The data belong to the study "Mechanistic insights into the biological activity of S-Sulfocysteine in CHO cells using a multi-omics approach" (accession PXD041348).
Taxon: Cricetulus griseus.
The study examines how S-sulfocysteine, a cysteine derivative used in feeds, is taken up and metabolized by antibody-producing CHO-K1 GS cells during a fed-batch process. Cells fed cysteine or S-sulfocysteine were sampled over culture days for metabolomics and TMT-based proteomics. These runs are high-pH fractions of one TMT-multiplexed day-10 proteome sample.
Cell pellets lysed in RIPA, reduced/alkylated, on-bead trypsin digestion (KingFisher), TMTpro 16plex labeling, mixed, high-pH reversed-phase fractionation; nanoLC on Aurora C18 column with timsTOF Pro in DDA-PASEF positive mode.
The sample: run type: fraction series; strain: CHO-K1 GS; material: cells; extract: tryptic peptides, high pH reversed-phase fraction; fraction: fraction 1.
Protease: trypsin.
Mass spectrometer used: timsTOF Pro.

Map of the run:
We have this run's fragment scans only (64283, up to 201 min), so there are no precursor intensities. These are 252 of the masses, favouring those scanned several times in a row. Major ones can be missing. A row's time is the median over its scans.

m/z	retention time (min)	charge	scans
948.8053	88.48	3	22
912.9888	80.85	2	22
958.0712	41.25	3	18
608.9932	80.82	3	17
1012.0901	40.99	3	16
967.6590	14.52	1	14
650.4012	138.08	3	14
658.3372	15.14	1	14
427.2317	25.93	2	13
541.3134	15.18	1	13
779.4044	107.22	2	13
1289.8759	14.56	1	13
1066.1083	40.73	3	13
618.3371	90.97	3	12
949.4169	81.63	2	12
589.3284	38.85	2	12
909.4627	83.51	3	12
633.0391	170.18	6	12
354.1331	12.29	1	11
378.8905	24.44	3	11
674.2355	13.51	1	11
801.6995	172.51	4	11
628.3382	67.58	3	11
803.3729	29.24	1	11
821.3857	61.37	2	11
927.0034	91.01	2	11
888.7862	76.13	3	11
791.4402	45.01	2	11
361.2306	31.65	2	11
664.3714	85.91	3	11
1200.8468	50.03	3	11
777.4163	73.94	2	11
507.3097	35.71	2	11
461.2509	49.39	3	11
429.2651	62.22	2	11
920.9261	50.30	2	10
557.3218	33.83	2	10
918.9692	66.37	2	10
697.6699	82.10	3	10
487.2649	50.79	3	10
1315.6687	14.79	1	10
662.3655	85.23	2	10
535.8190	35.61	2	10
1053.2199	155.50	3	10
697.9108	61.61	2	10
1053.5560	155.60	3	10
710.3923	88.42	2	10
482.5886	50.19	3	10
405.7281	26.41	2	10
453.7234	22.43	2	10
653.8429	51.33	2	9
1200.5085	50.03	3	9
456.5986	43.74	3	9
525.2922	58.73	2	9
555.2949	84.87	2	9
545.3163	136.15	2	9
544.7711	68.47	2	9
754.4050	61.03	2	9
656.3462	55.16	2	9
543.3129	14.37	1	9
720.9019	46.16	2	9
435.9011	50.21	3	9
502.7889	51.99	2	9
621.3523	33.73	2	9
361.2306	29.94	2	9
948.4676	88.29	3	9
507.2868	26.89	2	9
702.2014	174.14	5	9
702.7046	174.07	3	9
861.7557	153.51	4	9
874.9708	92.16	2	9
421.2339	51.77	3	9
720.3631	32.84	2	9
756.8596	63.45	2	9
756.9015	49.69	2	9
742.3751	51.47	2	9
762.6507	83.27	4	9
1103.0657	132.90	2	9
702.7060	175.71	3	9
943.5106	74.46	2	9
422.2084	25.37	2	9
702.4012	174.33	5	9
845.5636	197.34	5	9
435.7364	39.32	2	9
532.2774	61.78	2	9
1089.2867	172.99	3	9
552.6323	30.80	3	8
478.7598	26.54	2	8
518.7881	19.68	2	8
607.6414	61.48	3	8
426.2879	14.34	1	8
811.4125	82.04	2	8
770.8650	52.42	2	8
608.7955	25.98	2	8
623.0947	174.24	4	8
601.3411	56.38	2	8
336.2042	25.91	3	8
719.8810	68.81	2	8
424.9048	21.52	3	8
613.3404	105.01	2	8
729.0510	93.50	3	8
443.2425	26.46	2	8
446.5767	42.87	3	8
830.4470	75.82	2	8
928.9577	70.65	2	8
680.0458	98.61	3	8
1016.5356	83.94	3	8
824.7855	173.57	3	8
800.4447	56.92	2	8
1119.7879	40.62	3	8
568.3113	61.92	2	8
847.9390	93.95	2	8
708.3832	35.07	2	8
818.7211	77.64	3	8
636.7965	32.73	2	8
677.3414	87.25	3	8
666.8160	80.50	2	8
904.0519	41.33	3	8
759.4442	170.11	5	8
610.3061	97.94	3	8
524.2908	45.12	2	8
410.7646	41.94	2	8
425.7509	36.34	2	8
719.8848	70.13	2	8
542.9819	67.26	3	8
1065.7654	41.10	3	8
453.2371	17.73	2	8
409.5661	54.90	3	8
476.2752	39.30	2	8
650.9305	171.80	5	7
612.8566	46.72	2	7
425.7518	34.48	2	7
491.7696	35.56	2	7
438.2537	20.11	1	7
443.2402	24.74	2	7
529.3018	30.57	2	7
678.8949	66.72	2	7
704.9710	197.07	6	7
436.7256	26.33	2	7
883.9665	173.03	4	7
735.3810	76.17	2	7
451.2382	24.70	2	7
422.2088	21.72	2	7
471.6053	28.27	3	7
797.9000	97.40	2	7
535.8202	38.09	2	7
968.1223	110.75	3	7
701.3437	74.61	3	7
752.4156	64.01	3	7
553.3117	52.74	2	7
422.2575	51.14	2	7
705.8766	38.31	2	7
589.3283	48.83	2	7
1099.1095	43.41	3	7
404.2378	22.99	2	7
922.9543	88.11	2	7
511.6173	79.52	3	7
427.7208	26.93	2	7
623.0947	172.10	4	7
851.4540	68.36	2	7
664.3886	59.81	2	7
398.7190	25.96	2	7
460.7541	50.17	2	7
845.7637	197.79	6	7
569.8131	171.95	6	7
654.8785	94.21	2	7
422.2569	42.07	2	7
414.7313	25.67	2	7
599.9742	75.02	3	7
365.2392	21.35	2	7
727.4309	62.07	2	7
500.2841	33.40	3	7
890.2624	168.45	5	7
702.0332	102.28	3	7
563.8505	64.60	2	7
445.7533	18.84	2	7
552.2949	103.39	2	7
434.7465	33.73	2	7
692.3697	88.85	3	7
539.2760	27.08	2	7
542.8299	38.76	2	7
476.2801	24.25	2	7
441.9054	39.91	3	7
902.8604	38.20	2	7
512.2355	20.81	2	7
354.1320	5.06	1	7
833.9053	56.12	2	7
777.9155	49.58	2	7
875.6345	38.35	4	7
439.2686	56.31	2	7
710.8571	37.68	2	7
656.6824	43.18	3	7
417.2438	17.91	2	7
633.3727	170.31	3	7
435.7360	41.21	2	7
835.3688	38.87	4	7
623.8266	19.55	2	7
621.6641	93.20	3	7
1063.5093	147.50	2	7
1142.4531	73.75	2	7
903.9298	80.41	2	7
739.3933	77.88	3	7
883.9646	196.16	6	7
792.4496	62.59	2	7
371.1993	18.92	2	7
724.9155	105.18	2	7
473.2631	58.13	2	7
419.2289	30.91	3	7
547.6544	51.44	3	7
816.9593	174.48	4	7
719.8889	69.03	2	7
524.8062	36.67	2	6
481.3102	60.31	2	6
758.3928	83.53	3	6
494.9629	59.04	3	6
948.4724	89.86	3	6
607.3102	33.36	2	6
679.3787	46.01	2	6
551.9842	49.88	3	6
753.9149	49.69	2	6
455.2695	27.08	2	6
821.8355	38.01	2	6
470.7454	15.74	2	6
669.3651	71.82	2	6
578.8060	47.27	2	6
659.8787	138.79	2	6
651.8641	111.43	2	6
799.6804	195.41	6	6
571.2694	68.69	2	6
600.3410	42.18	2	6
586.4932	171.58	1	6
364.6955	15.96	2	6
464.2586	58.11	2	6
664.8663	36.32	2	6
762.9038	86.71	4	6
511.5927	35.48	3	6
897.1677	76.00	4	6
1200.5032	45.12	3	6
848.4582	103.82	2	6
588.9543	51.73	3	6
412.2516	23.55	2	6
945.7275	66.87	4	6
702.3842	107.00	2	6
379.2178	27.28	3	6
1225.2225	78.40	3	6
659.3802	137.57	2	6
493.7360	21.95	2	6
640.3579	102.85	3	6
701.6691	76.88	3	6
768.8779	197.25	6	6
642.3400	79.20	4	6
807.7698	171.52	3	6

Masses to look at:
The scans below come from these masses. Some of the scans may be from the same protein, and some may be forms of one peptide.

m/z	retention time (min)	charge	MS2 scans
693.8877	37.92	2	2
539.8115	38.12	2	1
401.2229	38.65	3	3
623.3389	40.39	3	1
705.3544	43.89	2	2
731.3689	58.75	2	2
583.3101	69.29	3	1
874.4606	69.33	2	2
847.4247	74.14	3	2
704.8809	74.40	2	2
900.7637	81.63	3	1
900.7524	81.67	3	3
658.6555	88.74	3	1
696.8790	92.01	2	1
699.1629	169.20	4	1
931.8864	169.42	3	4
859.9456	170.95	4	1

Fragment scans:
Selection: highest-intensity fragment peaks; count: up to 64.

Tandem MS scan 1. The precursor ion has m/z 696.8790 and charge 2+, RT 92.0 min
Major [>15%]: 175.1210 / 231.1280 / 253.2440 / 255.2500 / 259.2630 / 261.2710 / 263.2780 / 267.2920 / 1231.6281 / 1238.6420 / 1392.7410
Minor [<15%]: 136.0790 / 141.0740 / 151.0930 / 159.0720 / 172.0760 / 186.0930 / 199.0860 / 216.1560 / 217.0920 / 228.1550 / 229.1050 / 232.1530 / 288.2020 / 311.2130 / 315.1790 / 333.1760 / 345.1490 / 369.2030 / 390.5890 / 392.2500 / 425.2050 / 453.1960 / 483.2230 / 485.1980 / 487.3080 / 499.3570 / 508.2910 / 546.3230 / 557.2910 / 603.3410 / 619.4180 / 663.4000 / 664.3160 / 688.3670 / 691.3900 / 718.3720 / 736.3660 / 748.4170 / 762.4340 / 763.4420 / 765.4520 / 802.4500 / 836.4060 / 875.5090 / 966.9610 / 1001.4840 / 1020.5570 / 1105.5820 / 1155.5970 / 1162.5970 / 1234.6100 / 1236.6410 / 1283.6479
Best hit: unknown

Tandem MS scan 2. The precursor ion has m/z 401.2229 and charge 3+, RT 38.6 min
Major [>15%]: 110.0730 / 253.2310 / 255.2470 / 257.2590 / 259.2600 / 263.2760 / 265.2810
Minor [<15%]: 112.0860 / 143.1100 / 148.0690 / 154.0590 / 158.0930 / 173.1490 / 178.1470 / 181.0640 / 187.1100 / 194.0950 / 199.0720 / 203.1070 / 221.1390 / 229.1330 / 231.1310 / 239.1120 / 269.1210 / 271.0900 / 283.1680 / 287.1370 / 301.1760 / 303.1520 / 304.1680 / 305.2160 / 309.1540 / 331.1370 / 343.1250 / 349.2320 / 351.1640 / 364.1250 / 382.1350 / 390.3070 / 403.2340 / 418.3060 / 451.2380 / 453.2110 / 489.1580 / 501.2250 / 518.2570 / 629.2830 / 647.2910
Best hit: (tmtpro)-LHEDLDR
Conf.: very weak
Not ruled out: none in contention
Source protein: Protein LTO1 homolog isoform X1 (Lto1, A0A9J7FRP1), if the peptide is right
Identified fragments: H immonium (110.0730), intact tag (305.2160), y1-NH3 (158.0930), b1 (418.3060), a1 (390.3070), y4 (518.2570), R-NH3 immonium (112.0860), y5 (647.2910), int. HED (382.1350), y5-H2O (629.2830), int. HED-H2O (364.1250), y3 (403.2340), y4-NH3 (501.2250)

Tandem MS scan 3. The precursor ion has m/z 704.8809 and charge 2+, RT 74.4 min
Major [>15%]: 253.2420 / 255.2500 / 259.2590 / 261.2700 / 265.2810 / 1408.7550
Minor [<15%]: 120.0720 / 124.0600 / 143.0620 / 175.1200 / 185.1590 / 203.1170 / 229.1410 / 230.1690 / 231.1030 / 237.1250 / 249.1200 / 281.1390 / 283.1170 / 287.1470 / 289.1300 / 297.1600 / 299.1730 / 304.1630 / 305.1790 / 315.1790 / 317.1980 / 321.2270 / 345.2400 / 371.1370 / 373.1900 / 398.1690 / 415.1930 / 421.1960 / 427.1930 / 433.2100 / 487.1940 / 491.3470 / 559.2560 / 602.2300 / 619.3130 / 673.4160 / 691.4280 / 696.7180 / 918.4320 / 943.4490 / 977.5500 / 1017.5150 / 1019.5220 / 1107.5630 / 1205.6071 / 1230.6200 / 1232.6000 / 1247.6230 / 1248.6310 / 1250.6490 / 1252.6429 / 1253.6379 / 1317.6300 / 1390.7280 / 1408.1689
Best hit: (tmtpro)-SVSLVGEEER
Conf.: moderate
Not ruled out: (tmtpro)-SRGDRTQER, very weak
More than one peptide fits the precursor and some of the fragments.
Source protein: Probable ATP-dependent RNA helicase DDX27 (Ddx27, A0A8C2M796), if the peptide is right
Identified fragments (first sequence): y1 (175.1200), y2 (304.1630), b4 (691.4280), y3 (433.2100), y9 (1017.5150), b4-H2O (673.4160), y3-H2O (415.1930), y5-NH3 (602.2300)

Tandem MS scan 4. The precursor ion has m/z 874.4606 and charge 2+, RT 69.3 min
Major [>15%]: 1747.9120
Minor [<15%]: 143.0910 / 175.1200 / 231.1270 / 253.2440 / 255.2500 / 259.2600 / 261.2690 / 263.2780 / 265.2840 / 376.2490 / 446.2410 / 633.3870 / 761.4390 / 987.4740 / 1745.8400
Best hit: (tmtpro)-AVASQPESIDAAER
Conf.: strong
Not ruled out: none in contention
Source protein: 4'-phosphopantetheine phosphatase (Pank4, A0A8C2M1V8)
Identified fragments: p (1747.9120), y1 (175.1200), b5 (761.4390), b4 (633.3870), y4 (446.2410), b1 (376.2490), y9 (987.4740)

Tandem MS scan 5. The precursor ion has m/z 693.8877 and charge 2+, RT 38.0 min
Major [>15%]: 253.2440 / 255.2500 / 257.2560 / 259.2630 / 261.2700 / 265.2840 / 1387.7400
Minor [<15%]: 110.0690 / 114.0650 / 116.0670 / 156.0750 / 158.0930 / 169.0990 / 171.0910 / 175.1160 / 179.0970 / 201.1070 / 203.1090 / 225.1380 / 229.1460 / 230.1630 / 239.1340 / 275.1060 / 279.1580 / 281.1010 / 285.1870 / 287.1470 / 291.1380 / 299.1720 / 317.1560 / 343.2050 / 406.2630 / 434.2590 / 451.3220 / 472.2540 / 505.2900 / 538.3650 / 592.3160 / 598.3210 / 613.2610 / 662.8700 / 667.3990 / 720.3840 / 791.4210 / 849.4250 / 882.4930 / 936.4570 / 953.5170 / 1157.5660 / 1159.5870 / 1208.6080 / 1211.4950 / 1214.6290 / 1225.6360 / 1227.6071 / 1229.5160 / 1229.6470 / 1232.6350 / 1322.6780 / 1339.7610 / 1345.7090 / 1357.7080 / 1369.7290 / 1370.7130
Best hit: (tmtpro)-EASQESK(tmtpro)
Conf.: strong
Not ruled out: none in contention
Source protein: Neuropilin (Nrp2, A0A8C2LGC6)
Identified fragments: b5 (849.4250), y6 (953.5170), b1 (434.2590), b4 (720.3840), b3 (592.3160), y1 (451.3220), b2 (505.2900), b6 (936.4570), y3 (667.3990), a1 (406.2630), y5 (882.4930)

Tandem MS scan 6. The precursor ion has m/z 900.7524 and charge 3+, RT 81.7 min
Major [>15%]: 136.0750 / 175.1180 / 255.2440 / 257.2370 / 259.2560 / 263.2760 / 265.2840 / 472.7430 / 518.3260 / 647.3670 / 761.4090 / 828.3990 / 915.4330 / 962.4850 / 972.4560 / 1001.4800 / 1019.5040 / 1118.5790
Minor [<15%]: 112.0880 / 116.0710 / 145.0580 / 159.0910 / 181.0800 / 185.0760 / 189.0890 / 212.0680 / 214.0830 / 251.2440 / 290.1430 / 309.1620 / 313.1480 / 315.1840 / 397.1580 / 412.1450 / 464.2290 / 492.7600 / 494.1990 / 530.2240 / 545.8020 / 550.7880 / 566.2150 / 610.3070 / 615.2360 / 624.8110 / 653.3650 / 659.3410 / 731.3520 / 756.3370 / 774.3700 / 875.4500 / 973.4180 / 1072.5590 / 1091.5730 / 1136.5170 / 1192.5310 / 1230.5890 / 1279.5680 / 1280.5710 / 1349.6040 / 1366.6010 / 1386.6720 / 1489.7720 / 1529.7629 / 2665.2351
Best hit: (tmtpro)-AAAENNSGVESSSGYGSPGPTWDR
Conf.: very strong
Not ruled out: none in contention
Source protein: ATP-dependent RNA helicase A (Dhx9, A0A9J7G2T1)
Identified fragments: y7 (828.3990), y1 (175.1180), y9 (972.4560), b7 (962.4850), b8-H2O (1001.4800), Y immonium (136.0750), b9 (1118.5790), b3 (518.3260), b4 (647.3670), b5 (761.4090), y8 (915.4330), b8 (1019.5040), b6 (875.4500), y6 (731.3520), b10-NH3 (1230.5890), W immonium (159.0910), y11 (1192.5310), y13 (1366.6010), R-NH3 immonium (112.0880), y12 M+1 (1280.5710), y12 (1279.5680), y2 (290.1430)

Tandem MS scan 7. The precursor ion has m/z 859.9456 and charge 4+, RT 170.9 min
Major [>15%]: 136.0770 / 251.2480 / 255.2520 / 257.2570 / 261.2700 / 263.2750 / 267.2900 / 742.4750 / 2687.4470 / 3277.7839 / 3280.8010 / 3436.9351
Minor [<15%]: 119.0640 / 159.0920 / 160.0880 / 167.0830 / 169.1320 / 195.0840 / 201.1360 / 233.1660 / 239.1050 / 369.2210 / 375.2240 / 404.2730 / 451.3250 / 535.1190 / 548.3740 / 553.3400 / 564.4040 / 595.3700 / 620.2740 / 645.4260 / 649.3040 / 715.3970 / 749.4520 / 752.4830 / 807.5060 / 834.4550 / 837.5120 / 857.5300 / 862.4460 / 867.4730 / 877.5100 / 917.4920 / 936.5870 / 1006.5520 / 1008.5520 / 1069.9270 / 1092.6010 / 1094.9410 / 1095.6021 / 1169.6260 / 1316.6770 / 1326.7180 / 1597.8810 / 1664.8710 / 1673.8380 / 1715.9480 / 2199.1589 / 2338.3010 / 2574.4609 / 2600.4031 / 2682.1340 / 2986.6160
Best hit: (tmtpro)-TFPVQEYFLEDC(cam)IQMTQFIPPPK(tmtpro)
Conf.: very strong
Not ruled out: none in contention
Source protein: ATP-dependent RNA helicase A (Dhx9, A0A9J7G2T1)
Identified fragments: y4 (742.4750), Y immonium (136.0770), b4 (749.4520), y3 (645.4260), b5 (877.5100), y1 (451.3250), b6 (1006.5520), b7 (1169.6260), y2 (548.3740), b11 (1673.8380), b8 (1316.6770)

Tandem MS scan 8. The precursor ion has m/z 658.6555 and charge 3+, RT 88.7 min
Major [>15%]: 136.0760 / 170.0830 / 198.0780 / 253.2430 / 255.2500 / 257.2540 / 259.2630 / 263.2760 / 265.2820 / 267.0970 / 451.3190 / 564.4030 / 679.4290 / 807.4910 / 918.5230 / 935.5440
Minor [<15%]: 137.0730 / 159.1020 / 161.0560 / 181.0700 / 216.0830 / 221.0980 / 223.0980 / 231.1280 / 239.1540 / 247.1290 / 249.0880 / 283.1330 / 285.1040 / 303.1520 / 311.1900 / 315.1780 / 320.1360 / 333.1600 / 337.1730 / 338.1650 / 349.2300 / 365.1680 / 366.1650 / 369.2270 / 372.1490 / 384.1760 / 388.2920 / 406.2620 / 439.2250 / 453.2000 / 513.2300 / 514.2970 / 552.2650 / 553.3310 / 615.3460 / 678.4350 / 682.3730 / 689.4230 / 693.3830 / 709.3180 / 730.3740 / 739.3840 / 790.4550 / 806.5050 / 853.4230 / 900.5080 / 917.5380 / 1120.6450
Best hit: (tmtpro)-TFEGNNNYDTPELR
Conf.: strong
Not ruled out: none in contention
Source protein: a variant or close relative of Neuropilin (Nrp2, A0A8C2LGC6)
Identified fragments: Y immonium (136.0760), y5 (615.3460), y6 (730.3740), y4 (514.2970), b3 (682.3730), b2 (553.3310), b1 (406.2620), y9-H2O²⁺ (552.2650)

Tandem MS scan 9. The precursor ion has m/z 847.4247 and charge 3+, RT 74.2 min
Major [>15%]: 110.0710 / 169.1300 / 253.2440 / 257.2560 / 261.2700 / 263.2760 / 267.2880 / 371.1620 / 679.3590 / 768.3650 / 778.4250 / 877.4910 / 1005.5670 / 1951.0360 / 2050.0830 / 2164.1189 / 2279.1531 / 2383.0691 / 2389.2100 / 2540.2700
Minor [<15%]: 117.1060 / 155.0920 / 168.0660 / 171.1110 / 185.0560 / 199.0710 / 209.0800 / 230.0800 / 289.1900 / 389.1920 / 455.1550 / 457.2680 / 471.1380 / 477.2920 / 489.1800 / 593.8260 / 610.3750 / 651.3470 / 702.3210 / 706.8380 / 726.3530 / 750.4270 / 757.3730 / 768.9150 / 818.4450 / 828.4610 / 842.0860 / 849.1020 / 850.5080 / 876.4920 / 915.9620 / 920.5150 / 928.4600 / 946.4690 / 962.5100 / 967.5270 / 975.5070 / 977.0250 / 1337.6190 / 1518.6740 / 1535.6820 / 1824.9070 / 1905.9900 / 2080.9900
Best hit: (tmtpro)-TASDVVQPTPVHTQGQVNDEN
Conf.: very strong
Not ruled out: none in contention
Source protein: Protein LSM14 homolog B isoform X2 (Lsm14b, A0A9J7G450)
Identified fragments: b4 (679.3590), b5 (778.4250), b6 (877.4910), b16 (1951.0360), H immonium (110.0710), b17 (2050.0830), b18 (2164.1189), y14²⁺ (768.3650), b7 (1005.5670), b19 (2279.1531), y14-NH3 (1518.6740), y12 (1337.6190), a5 (750.4270), y14 (1535.6820), b12²⁺ (768.9150), b2 (477.2920)

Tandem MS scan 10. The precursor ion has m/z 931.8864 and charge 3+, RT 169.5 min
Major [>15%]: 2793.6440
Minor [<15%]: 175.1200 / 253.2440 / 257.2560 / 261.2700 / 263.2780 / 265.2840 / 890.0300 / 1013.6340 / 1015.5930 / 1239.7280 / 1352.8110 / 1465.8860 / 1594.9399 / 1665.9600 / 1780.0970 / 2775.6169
Best hit: (tmtpro)-K(tmtpro)FEPEILEAISQNSVVIIR
Conf.: strong
Not ruled out: none in contention
Source protein: ATP-dependent RNA helicase A (Dhx9, A0A9J7G2T1)
Identified fragments: p (2793.6440), b9 (1665.9600), b8 (1594.9399), b3 (1013.6340), b6 (1352.8110), b10²⁺ (890.0300), y9 (1015.5930), b7 (1465.8860), y1 (175.1200), b5 (1239.7280)

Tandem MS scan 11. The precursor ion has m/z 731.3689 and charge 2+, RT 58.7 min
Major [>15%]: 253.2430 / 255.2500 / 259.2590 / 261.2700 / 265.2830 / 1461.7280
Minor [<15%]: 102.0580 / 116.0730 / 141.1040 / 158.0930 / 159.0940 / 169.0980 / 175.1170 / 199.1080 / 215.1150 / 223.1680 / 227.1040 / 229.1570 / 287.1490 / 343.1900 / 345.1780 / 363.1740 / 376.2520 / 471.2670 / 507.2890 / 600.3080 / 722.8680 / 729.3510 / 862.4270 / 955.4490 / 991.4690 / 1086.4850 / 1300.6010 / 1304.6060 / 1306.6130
Best hit: (tmtpro)-AMPEEEPAAGR
Conf.: very strong
Not ruled out: none in contention
Source protein: Probable ATP-dependent RNA helicase DDX27 (Ddx27, A0A8C2M796)
Identified fragments: p (1461.7280), y9 (955.4490), y1-NH3 (158.0930), y1 (175.1170), y5 (471.2670), b2 (507.2890), b6 (991.4690), b1 (376.2520), y7 (729.3510), y6 (600.3080), y10 (1086.4850), y2-NH3 (215.1150), b5 (862.4270)

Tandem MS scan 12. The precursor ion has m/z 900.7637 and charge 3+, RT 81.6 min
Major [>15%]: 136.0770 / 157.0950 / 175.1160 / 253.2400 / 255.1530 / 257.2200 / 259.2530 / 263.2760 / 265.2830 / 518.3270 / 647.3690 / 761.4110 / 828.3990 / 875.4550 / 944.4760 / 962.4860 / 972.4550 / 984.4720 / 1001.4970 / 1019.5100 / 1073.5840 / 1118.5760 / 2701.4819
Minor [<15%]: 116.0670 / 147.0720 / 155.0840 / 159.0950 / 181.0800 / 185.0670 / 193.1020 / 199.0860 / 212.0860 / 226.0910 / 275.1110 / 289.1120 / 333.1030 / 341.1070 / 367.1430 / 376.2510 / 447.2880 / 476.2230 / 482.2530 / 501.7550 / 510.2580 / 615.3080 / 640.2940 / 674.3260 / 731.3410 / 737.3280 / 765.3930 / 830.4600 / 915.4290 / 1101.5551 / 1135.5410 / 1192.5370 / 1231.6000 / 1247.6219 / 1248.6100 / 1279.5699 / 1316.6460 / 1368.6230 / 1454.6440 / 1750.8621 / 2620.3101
Same precursor as scan 6 and at about the same time. The peaks in common include scan 6's b8, b9, y6, y7, y8, y9, y11 and y12.
Best hit: (tmtpro)-AAAENNSGVESSSGYGSPGPTWDR
Conf.: strong
Not ruled out: none in contention
Source protein: ATP-dependent RNA helicase A (Dhx9, A0A9J7G2T1)
Identified fragments: y7 (828.3990), b9 (1118.5760), b8-H2O (1001.4970), y9 (972.4550), b7 (962.4860), Y immonium (136.0770), b7-H2O (944.4760), b6 (875.4550), b4 (647.3690), b5 (761.4110), b8 (1019.5100), b3 (518.3270), y8 (915.4290), y6 (731.3410), b10 (1247.6219), y12 (1279.5699), b9-NH3 (1101.5551), b11-H2O (1316.6460), y5 (674.3260), y11 (1192.5370), b2 (447.2880), y3 (476.2230), b1 (376.2510), y12²⁺ (640.2940)

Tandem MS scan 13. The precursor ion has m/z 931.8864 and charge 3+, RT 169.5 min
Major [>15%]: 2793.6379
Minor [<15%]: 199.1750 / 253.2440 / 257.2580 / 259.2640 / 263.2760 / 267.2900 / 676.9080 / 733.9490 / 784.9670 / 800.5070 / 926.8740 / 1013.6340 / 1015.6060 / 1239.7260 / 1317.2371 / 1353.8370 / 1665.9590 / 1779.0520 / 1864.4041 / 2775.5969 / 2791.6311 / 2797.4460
The same precursor as scan 10 and at about the same time. Recurring here: that scan's b3, b5, b9 and y9.
Best hit: (tmtpro)-K(tmtpro)FEPEILEAISQNSVVIIR
Conf.: strong
Not ruled out: none in contention
Source protein: ATP-dependent RNA helicase A (Dhx9, A0A9J7G2T1)
Identified fragments: p (2793.6379), b9 (1665.9590), b5 (1239.7260), b6²⁺ (676.9080), b10 (1779.0520), y9 (1015.6060), y7 (800.5070), b3 (1013.6340)

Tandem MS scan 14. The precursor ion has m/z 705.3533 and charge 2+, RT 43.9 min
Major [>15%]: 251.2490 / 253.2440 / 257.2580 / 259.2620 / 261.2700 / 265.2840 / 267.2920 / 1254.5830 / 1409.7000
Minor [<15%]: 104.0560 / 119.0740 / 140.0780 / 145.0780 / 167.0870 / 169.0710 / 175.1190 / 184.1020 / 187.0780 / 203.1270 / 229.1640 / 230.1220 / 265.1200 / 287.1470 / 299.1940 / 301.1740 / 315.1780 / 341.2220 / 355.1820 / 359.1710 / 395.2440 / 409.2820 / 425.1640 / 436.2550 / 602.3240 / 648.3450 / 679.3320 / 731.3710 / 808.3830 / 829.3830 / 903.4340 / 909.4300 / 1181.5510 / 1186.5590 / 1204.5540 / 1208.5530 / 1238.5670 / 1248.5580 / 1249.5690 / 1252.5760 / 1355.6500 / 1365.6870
Best hit: (tmtpro)-MAGDETQPTR
Conf.: strong
Not ruled out: none in contention
Source protein: Splicing regulatory glutamine/lysine-rich protein 1 (Srek1, G3H4M8)
Identified fragments: p (1409.7000), y6 (731.3710), y1 (175.1190), y5 (602.3240), b4 (679.3320), b1 (436.2550), b5 (808.3830), b6 (909.4300)

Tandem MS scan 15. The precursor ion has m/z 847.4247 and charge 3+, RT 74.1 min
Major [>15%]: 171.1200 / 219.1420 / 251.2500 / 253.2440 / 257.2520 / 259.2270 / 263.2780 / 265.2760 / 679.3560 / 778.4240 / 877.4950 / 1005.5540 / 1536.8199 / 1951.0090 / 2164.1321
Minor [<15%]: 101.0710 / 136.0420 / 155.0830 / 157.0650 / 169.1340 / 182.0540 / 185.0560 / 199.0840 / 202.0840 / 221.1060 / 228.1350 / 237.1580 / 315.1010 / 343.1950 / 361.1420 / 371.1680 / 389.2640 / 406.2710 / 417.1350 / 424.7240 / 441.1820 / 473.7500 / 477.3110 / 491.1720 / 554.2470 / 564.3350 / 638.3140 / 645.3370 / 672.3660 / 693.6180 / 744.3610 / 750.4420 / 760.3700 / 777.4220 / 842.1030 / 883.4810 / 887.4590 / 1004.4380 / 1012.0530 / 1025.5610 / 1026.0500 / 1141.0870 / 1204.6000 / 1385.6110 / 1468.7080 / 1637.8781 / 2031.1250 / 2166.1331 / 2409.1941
The same precursor as scan 9 and at about the same time. The peaks in common include scan 9's b4, b5, b6, b7, b16 and b18.
Best hit: (tmtpro)-TASDVVQPTPVHTQGQVNDEN
Conf.: very strong
Not ruled out: none in contention
Source protein: Protein LSM14 homolog B isoform X2 (Lsm14b, A0A9J7G450)
Identified fragments: b5 (778.4240), b4 (679.3560), b16 (1951.0090), b6 (877.4950), b7 (1005.5540), b12 (1536.8199), b18 (2164.1321), b13 (1637.8781), b20²⁺ (1204.6000), Q immonium (101.0710), y4 (491.1720), b17²⁺ (1025.5610), int. VQ (228.1350), b14²⁺ (883.4810), b3 (564.3350), y9 (1004.4380)

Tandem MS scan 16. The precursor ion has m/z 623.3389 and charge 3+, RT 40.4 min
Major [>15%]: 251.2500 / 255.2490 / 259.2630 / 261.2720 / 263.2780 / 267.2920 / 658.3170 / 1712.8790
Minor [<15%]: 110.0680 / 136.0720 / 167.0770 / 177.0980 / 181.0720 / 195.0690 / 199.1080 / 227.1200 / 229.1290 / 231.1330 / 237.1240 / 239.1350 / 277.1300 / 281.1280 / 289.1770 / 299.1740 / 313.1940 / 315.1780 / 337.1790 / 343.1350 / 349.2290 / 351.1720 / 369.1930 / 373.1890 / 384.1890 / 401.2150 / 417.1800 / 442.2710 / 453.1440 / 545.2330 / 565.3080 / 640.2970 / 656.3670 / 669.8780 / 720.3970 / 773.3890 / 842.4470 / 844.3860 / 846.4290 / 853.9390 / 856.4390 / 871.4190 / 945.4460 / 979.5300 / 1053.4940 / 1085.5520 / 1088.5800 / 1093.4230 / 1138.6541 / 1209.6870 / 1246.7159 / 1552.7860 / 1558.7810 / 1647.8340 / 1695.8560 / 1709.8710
Best hit: (tmtpro)-GK(tmtpro)ETADQEPER
Conf.: strong
Not ruled out: none in contention
Source protein: Probable ATP-dependent RNA helicase DDX27 (Ddx27, A0A8C2M796)
Identified fragments: y5 (658.3170), y3 (401.2150), y3-NH3 (384.1890), b7²⁺ (669.8780), y5-H2O (640.2970), y8 (945.4460), y7 (844.3860)

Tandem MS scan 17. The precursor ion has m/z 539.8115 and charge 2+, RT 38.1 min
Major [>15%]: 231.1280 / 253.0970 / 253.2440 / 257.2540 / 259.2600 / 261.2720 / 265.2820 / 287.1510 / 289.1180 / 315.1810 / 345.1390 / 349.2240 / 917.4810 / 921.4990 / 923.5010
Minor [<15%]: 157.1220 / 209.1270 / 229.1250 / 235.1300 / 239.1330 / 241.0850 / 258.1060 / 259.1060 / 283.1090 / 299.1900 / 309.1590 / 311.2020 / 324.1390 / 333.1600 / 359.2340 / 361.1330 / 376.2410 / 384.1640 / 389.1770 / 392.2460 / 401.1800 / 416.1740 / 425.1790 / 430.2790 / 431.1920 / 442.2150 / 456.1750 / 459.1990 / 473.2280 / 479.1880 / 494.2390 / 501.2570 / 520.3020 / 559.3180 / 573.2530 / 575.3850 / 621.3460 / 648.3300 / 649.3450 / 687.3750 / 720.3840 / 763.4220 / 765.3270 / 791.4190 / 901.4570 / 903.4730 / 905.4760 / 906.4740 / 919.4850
Best hit: (tmtpro)-SQEAALR
Conf.: strong
Not ruled out: none in contention
Source protein: Probable ATP-dependent RNA helicase DDX27 (Ddx27, A0A8C2M796)
Identified fragments: b3 (649.3450), b4 (720.3840), y4 (430.2790), y5 (559.3180), b5 (791.4190), b2 (520.3020), y3 (359.2340), b1 (392.2460), a3 (621.3460), y6 (687.3750), a5 (763.4220)

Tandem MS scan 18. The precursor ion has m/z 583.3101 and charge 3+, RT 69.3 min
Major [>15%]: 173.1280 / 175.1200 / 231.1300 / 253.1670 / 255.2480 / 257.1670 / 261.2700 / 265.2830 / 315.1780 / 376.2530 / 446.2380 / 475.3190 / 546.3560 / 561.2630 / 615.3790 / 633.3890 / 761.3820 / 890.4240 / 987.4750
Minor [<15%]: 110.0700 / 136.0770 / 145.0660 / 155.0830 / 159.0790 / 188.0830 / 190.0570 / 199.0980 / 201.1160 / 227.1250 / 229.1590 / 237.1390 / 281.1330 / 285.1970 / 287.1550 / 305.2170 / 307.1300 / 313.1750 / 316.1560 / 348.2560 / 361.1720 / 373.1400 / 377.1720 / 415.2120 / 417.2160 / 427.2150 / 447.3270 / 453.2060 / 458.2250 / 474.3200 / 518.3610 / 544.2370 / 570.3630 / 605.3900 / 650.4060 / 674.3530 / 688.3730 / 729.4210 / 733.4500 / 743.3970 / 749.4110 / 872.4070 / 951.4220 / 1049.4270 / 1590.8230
The same neutral mass as scan 4, at another charge and at about the same time. Shared peaks include that scan's b1, b4, y1, y4 and y9.
Best hit: (tmtpro)-AVASQPESIDAAER
Conf.: very strong
Not ruled out: none in contention
Source protein: 4'-phosphopantetheine phosphatase (Pank4, A0A8C2M1V8)
Identified fragments: y7 (761.3820), b2 (475.3190), y9 (987.4750), b1 (376.2530), b3 (546.3560), y4 (446.2380), y8 (890.4240), b4-H2O (615.3790), b4 (633.3890), y1 (175.1200), y5 (561.2630), intact tag (305.2170), y6 (674.3530), y5²⁺ (281.1330), a1 (348.2560), a2 (447.3270), y8-H2O (872.4070), a3 (518.3610), y5-NH3 (544.2370)

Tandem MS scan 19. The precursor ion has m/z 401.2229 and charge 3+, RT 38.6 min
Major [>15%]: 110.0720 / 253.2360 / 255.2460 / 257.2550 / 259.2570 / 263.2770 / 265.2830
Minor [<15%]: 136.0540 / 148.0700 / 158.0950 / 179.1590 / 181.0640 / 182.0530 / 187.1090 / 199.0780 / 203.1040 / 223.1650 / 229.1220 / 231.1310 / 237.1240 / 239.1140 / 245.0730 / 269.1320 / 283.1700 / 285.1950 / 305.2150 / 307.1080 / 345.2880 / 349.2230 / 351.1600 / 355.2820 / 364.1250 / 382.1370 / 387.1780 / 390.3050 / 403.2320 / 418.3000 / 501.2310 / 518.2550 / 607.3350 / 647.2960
Best hit: (tmtpro)-LHEDLDR
Conf.: weak
Not ruled out: none in contention
Source protein: Protein LTO1 homolog isoform X1 (Lto1, A0A9J7FRP1), if the peptide is right
Identified fragments: H immonium (110.0720), intact tag (305.2150), y1-NH3 (158.0950), a1 (390.3050), b1 (418.3000), y3 (403.2320), y4 (518.2550), y5 (647.2960), int. HED (382.1370), int. HED-H2O (364.1250), y4-NH3 (501.2310)

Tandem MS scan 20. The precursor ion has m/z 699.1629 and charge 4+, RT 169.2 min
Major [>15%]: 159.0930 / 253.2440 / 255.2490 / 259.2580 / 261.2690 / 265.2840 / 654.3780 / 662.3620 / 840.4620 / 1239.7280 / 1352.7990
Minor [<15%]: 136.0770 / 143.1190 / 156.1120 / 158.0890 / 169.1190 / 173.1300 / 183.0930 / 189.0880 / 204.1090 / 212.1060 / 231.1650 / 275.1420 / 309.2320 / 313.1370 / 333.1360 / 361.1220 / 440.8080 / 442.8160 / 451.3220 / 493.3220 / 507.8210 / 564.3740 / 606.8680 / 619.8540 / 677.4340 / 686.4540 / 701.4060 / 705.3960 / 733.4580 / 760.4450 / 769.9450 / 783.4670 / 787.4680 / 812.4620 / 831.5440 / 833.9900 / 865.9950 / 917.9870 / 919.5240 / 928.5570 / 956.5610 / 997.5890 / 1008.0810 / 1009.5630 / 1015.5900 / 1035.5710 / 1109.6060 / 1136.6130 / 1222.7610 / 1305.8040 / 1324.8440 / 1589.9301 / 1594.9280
Same neutral mass as scan 10, at another charge and at about the same time. Recurring here: that scan's b5, b6, b8 and y9.
Best hit: (tmtpro)-K(tmtpro)FEPEILEAISQNSVVIIR
Conf.: strong
Not ruled out: none in contention
Source protein: ATP-dependent RNA helicase A (Dhx9, A0A9J7G2T1)
Identified fragments: b5 (1239.7280), b6 (1352.7990), b7²⁺ (733.4580), b8 (1594.9280), y8 (928.5570), y9 (1015.5900), b12²⁺ (997.5890), y7-NH3 (783.4670), y6 (686.4540)

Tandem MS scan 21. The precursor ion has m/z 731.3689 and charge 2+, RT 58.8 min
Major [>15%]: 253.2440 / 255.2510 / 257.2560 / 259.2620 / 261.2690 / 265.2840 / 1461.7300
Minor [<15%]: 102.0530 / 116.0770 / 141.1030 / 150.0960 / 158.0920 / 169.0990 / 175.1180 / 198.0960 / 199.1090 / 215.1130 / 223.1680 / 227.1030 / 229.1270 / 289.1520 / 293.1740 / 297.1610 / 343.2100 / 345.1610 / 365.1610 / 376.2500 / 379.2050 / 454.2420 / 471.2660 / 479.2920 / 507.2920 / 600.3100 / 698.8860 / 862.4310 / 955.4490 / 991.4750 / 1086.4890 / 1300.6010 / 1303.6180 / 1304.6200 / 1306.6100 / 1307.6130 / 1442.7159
Same precursor as scan 11 and at about the same time. Shared peaks include that scan's b2, b5, b6, y1, y5, y6, y9 and y10.
Best hit: (tmtpro)-AMPEEEPAAGR
Conf.: strong
Not ruled out: none in contention
Source protein: Probable ATP-dependent RNA helicase DDX27 (Ddx27, A0A8C2M796)
Identified fragments: p (1461.7300), y1-NH3 (158.0920), y1 (175.1180), y5 (471.2660), y9 (955.4490), b6 (991.4750), b1 (376.2500), b2 (507.2920), y10 (1086.4890), y6 (600.3100), y2-NH3 (215.1130), b5 (862.4310), y5-NH3 (454.2420), a2 (479.2920)

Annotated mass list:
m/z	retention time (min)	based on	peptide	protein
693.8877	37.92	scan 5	(tmtpro)-EASQESK(tmtpro)	Nrp2
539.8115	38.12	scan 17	(tmtpro)-SQEAALR	Ddx27
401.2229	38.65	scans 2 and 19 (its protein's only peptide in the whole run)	(tmtpro)-LHEDLDR (only a guess)	Lto1, if the peptide is right (rests on one peptide)
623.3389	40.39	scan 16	(tmtpro)-GK(tmtpro)ETADQEPER	Ddx27
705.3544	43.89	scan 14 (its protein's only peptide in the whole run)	(tmtpro)-MAGDETQPTR	Srek1 (rests on one peptide)
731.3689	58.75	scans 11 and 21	(tmtpro)-AMPEEEPAAGR	Ddx27
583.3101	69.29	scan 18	(tmtpro)-AVASQPESIDAAER	Pank4
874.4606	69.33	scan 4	(tmtpro)-AVASQPESIDAAER	Pank4
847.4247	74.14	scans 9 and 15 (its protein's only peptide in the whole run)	(tmtpro)-TASDVVQPTPVHTQGQVNDEN	Lsm14b (rests on one peptide)
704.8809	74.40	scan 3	(tmtpro)-SVSLVGEEER (uncertain)	Ddx27, if the peptide is right
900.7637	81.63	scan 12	(tmtpro)-AAAENNSGVESSSGYGSPGPTWDR	Dhx9
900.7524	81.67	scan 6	(tmtpro)-AAAENNSGVESSSGYGSPGPTWDR	Dhx9
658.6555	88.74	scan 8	(tmtpro)-TFEGNNNYDTPELR	a variant or close relative of Nrp2
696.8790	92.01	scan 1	unknown	-
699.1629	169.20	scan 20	(tmtpro)-K(tmtpro)FEPEILEAISQNSVVIIR	Dhx9
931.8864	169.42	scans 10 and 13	(tmtpro)-K(tmtpro)FEPEILEAISQNSVVIIR	Dhx9
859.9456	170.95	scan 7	(tmtpro)-TFPVQEYFLEDC(cam)IQMTQFIPPPK(tmtpro)	Dhx9

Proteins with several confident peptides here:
- Scans 5 and 8: 2 peptides of Neuropilin (Nrp2, A0A8C2LGC6) or of its close relatives.
- Scans 6, 7, 10, 12, 13 and 20: 3 peptides of ATP-dependent RNA helicase A (Dhx9, A0A9J7G2T1). These scans cover residues 122-145, 396-414 and 571-593 of its 1388 residues.
- Scans 11, 16, 17 and 21: 3 peptides of Probable ATP-dependent RNA helicase DDX27 (Ddx27, A0A8C2M796). These scans cover residues 324-330, 633-643 and 719-729 of its 788 residues. Scan 3 may belong here too.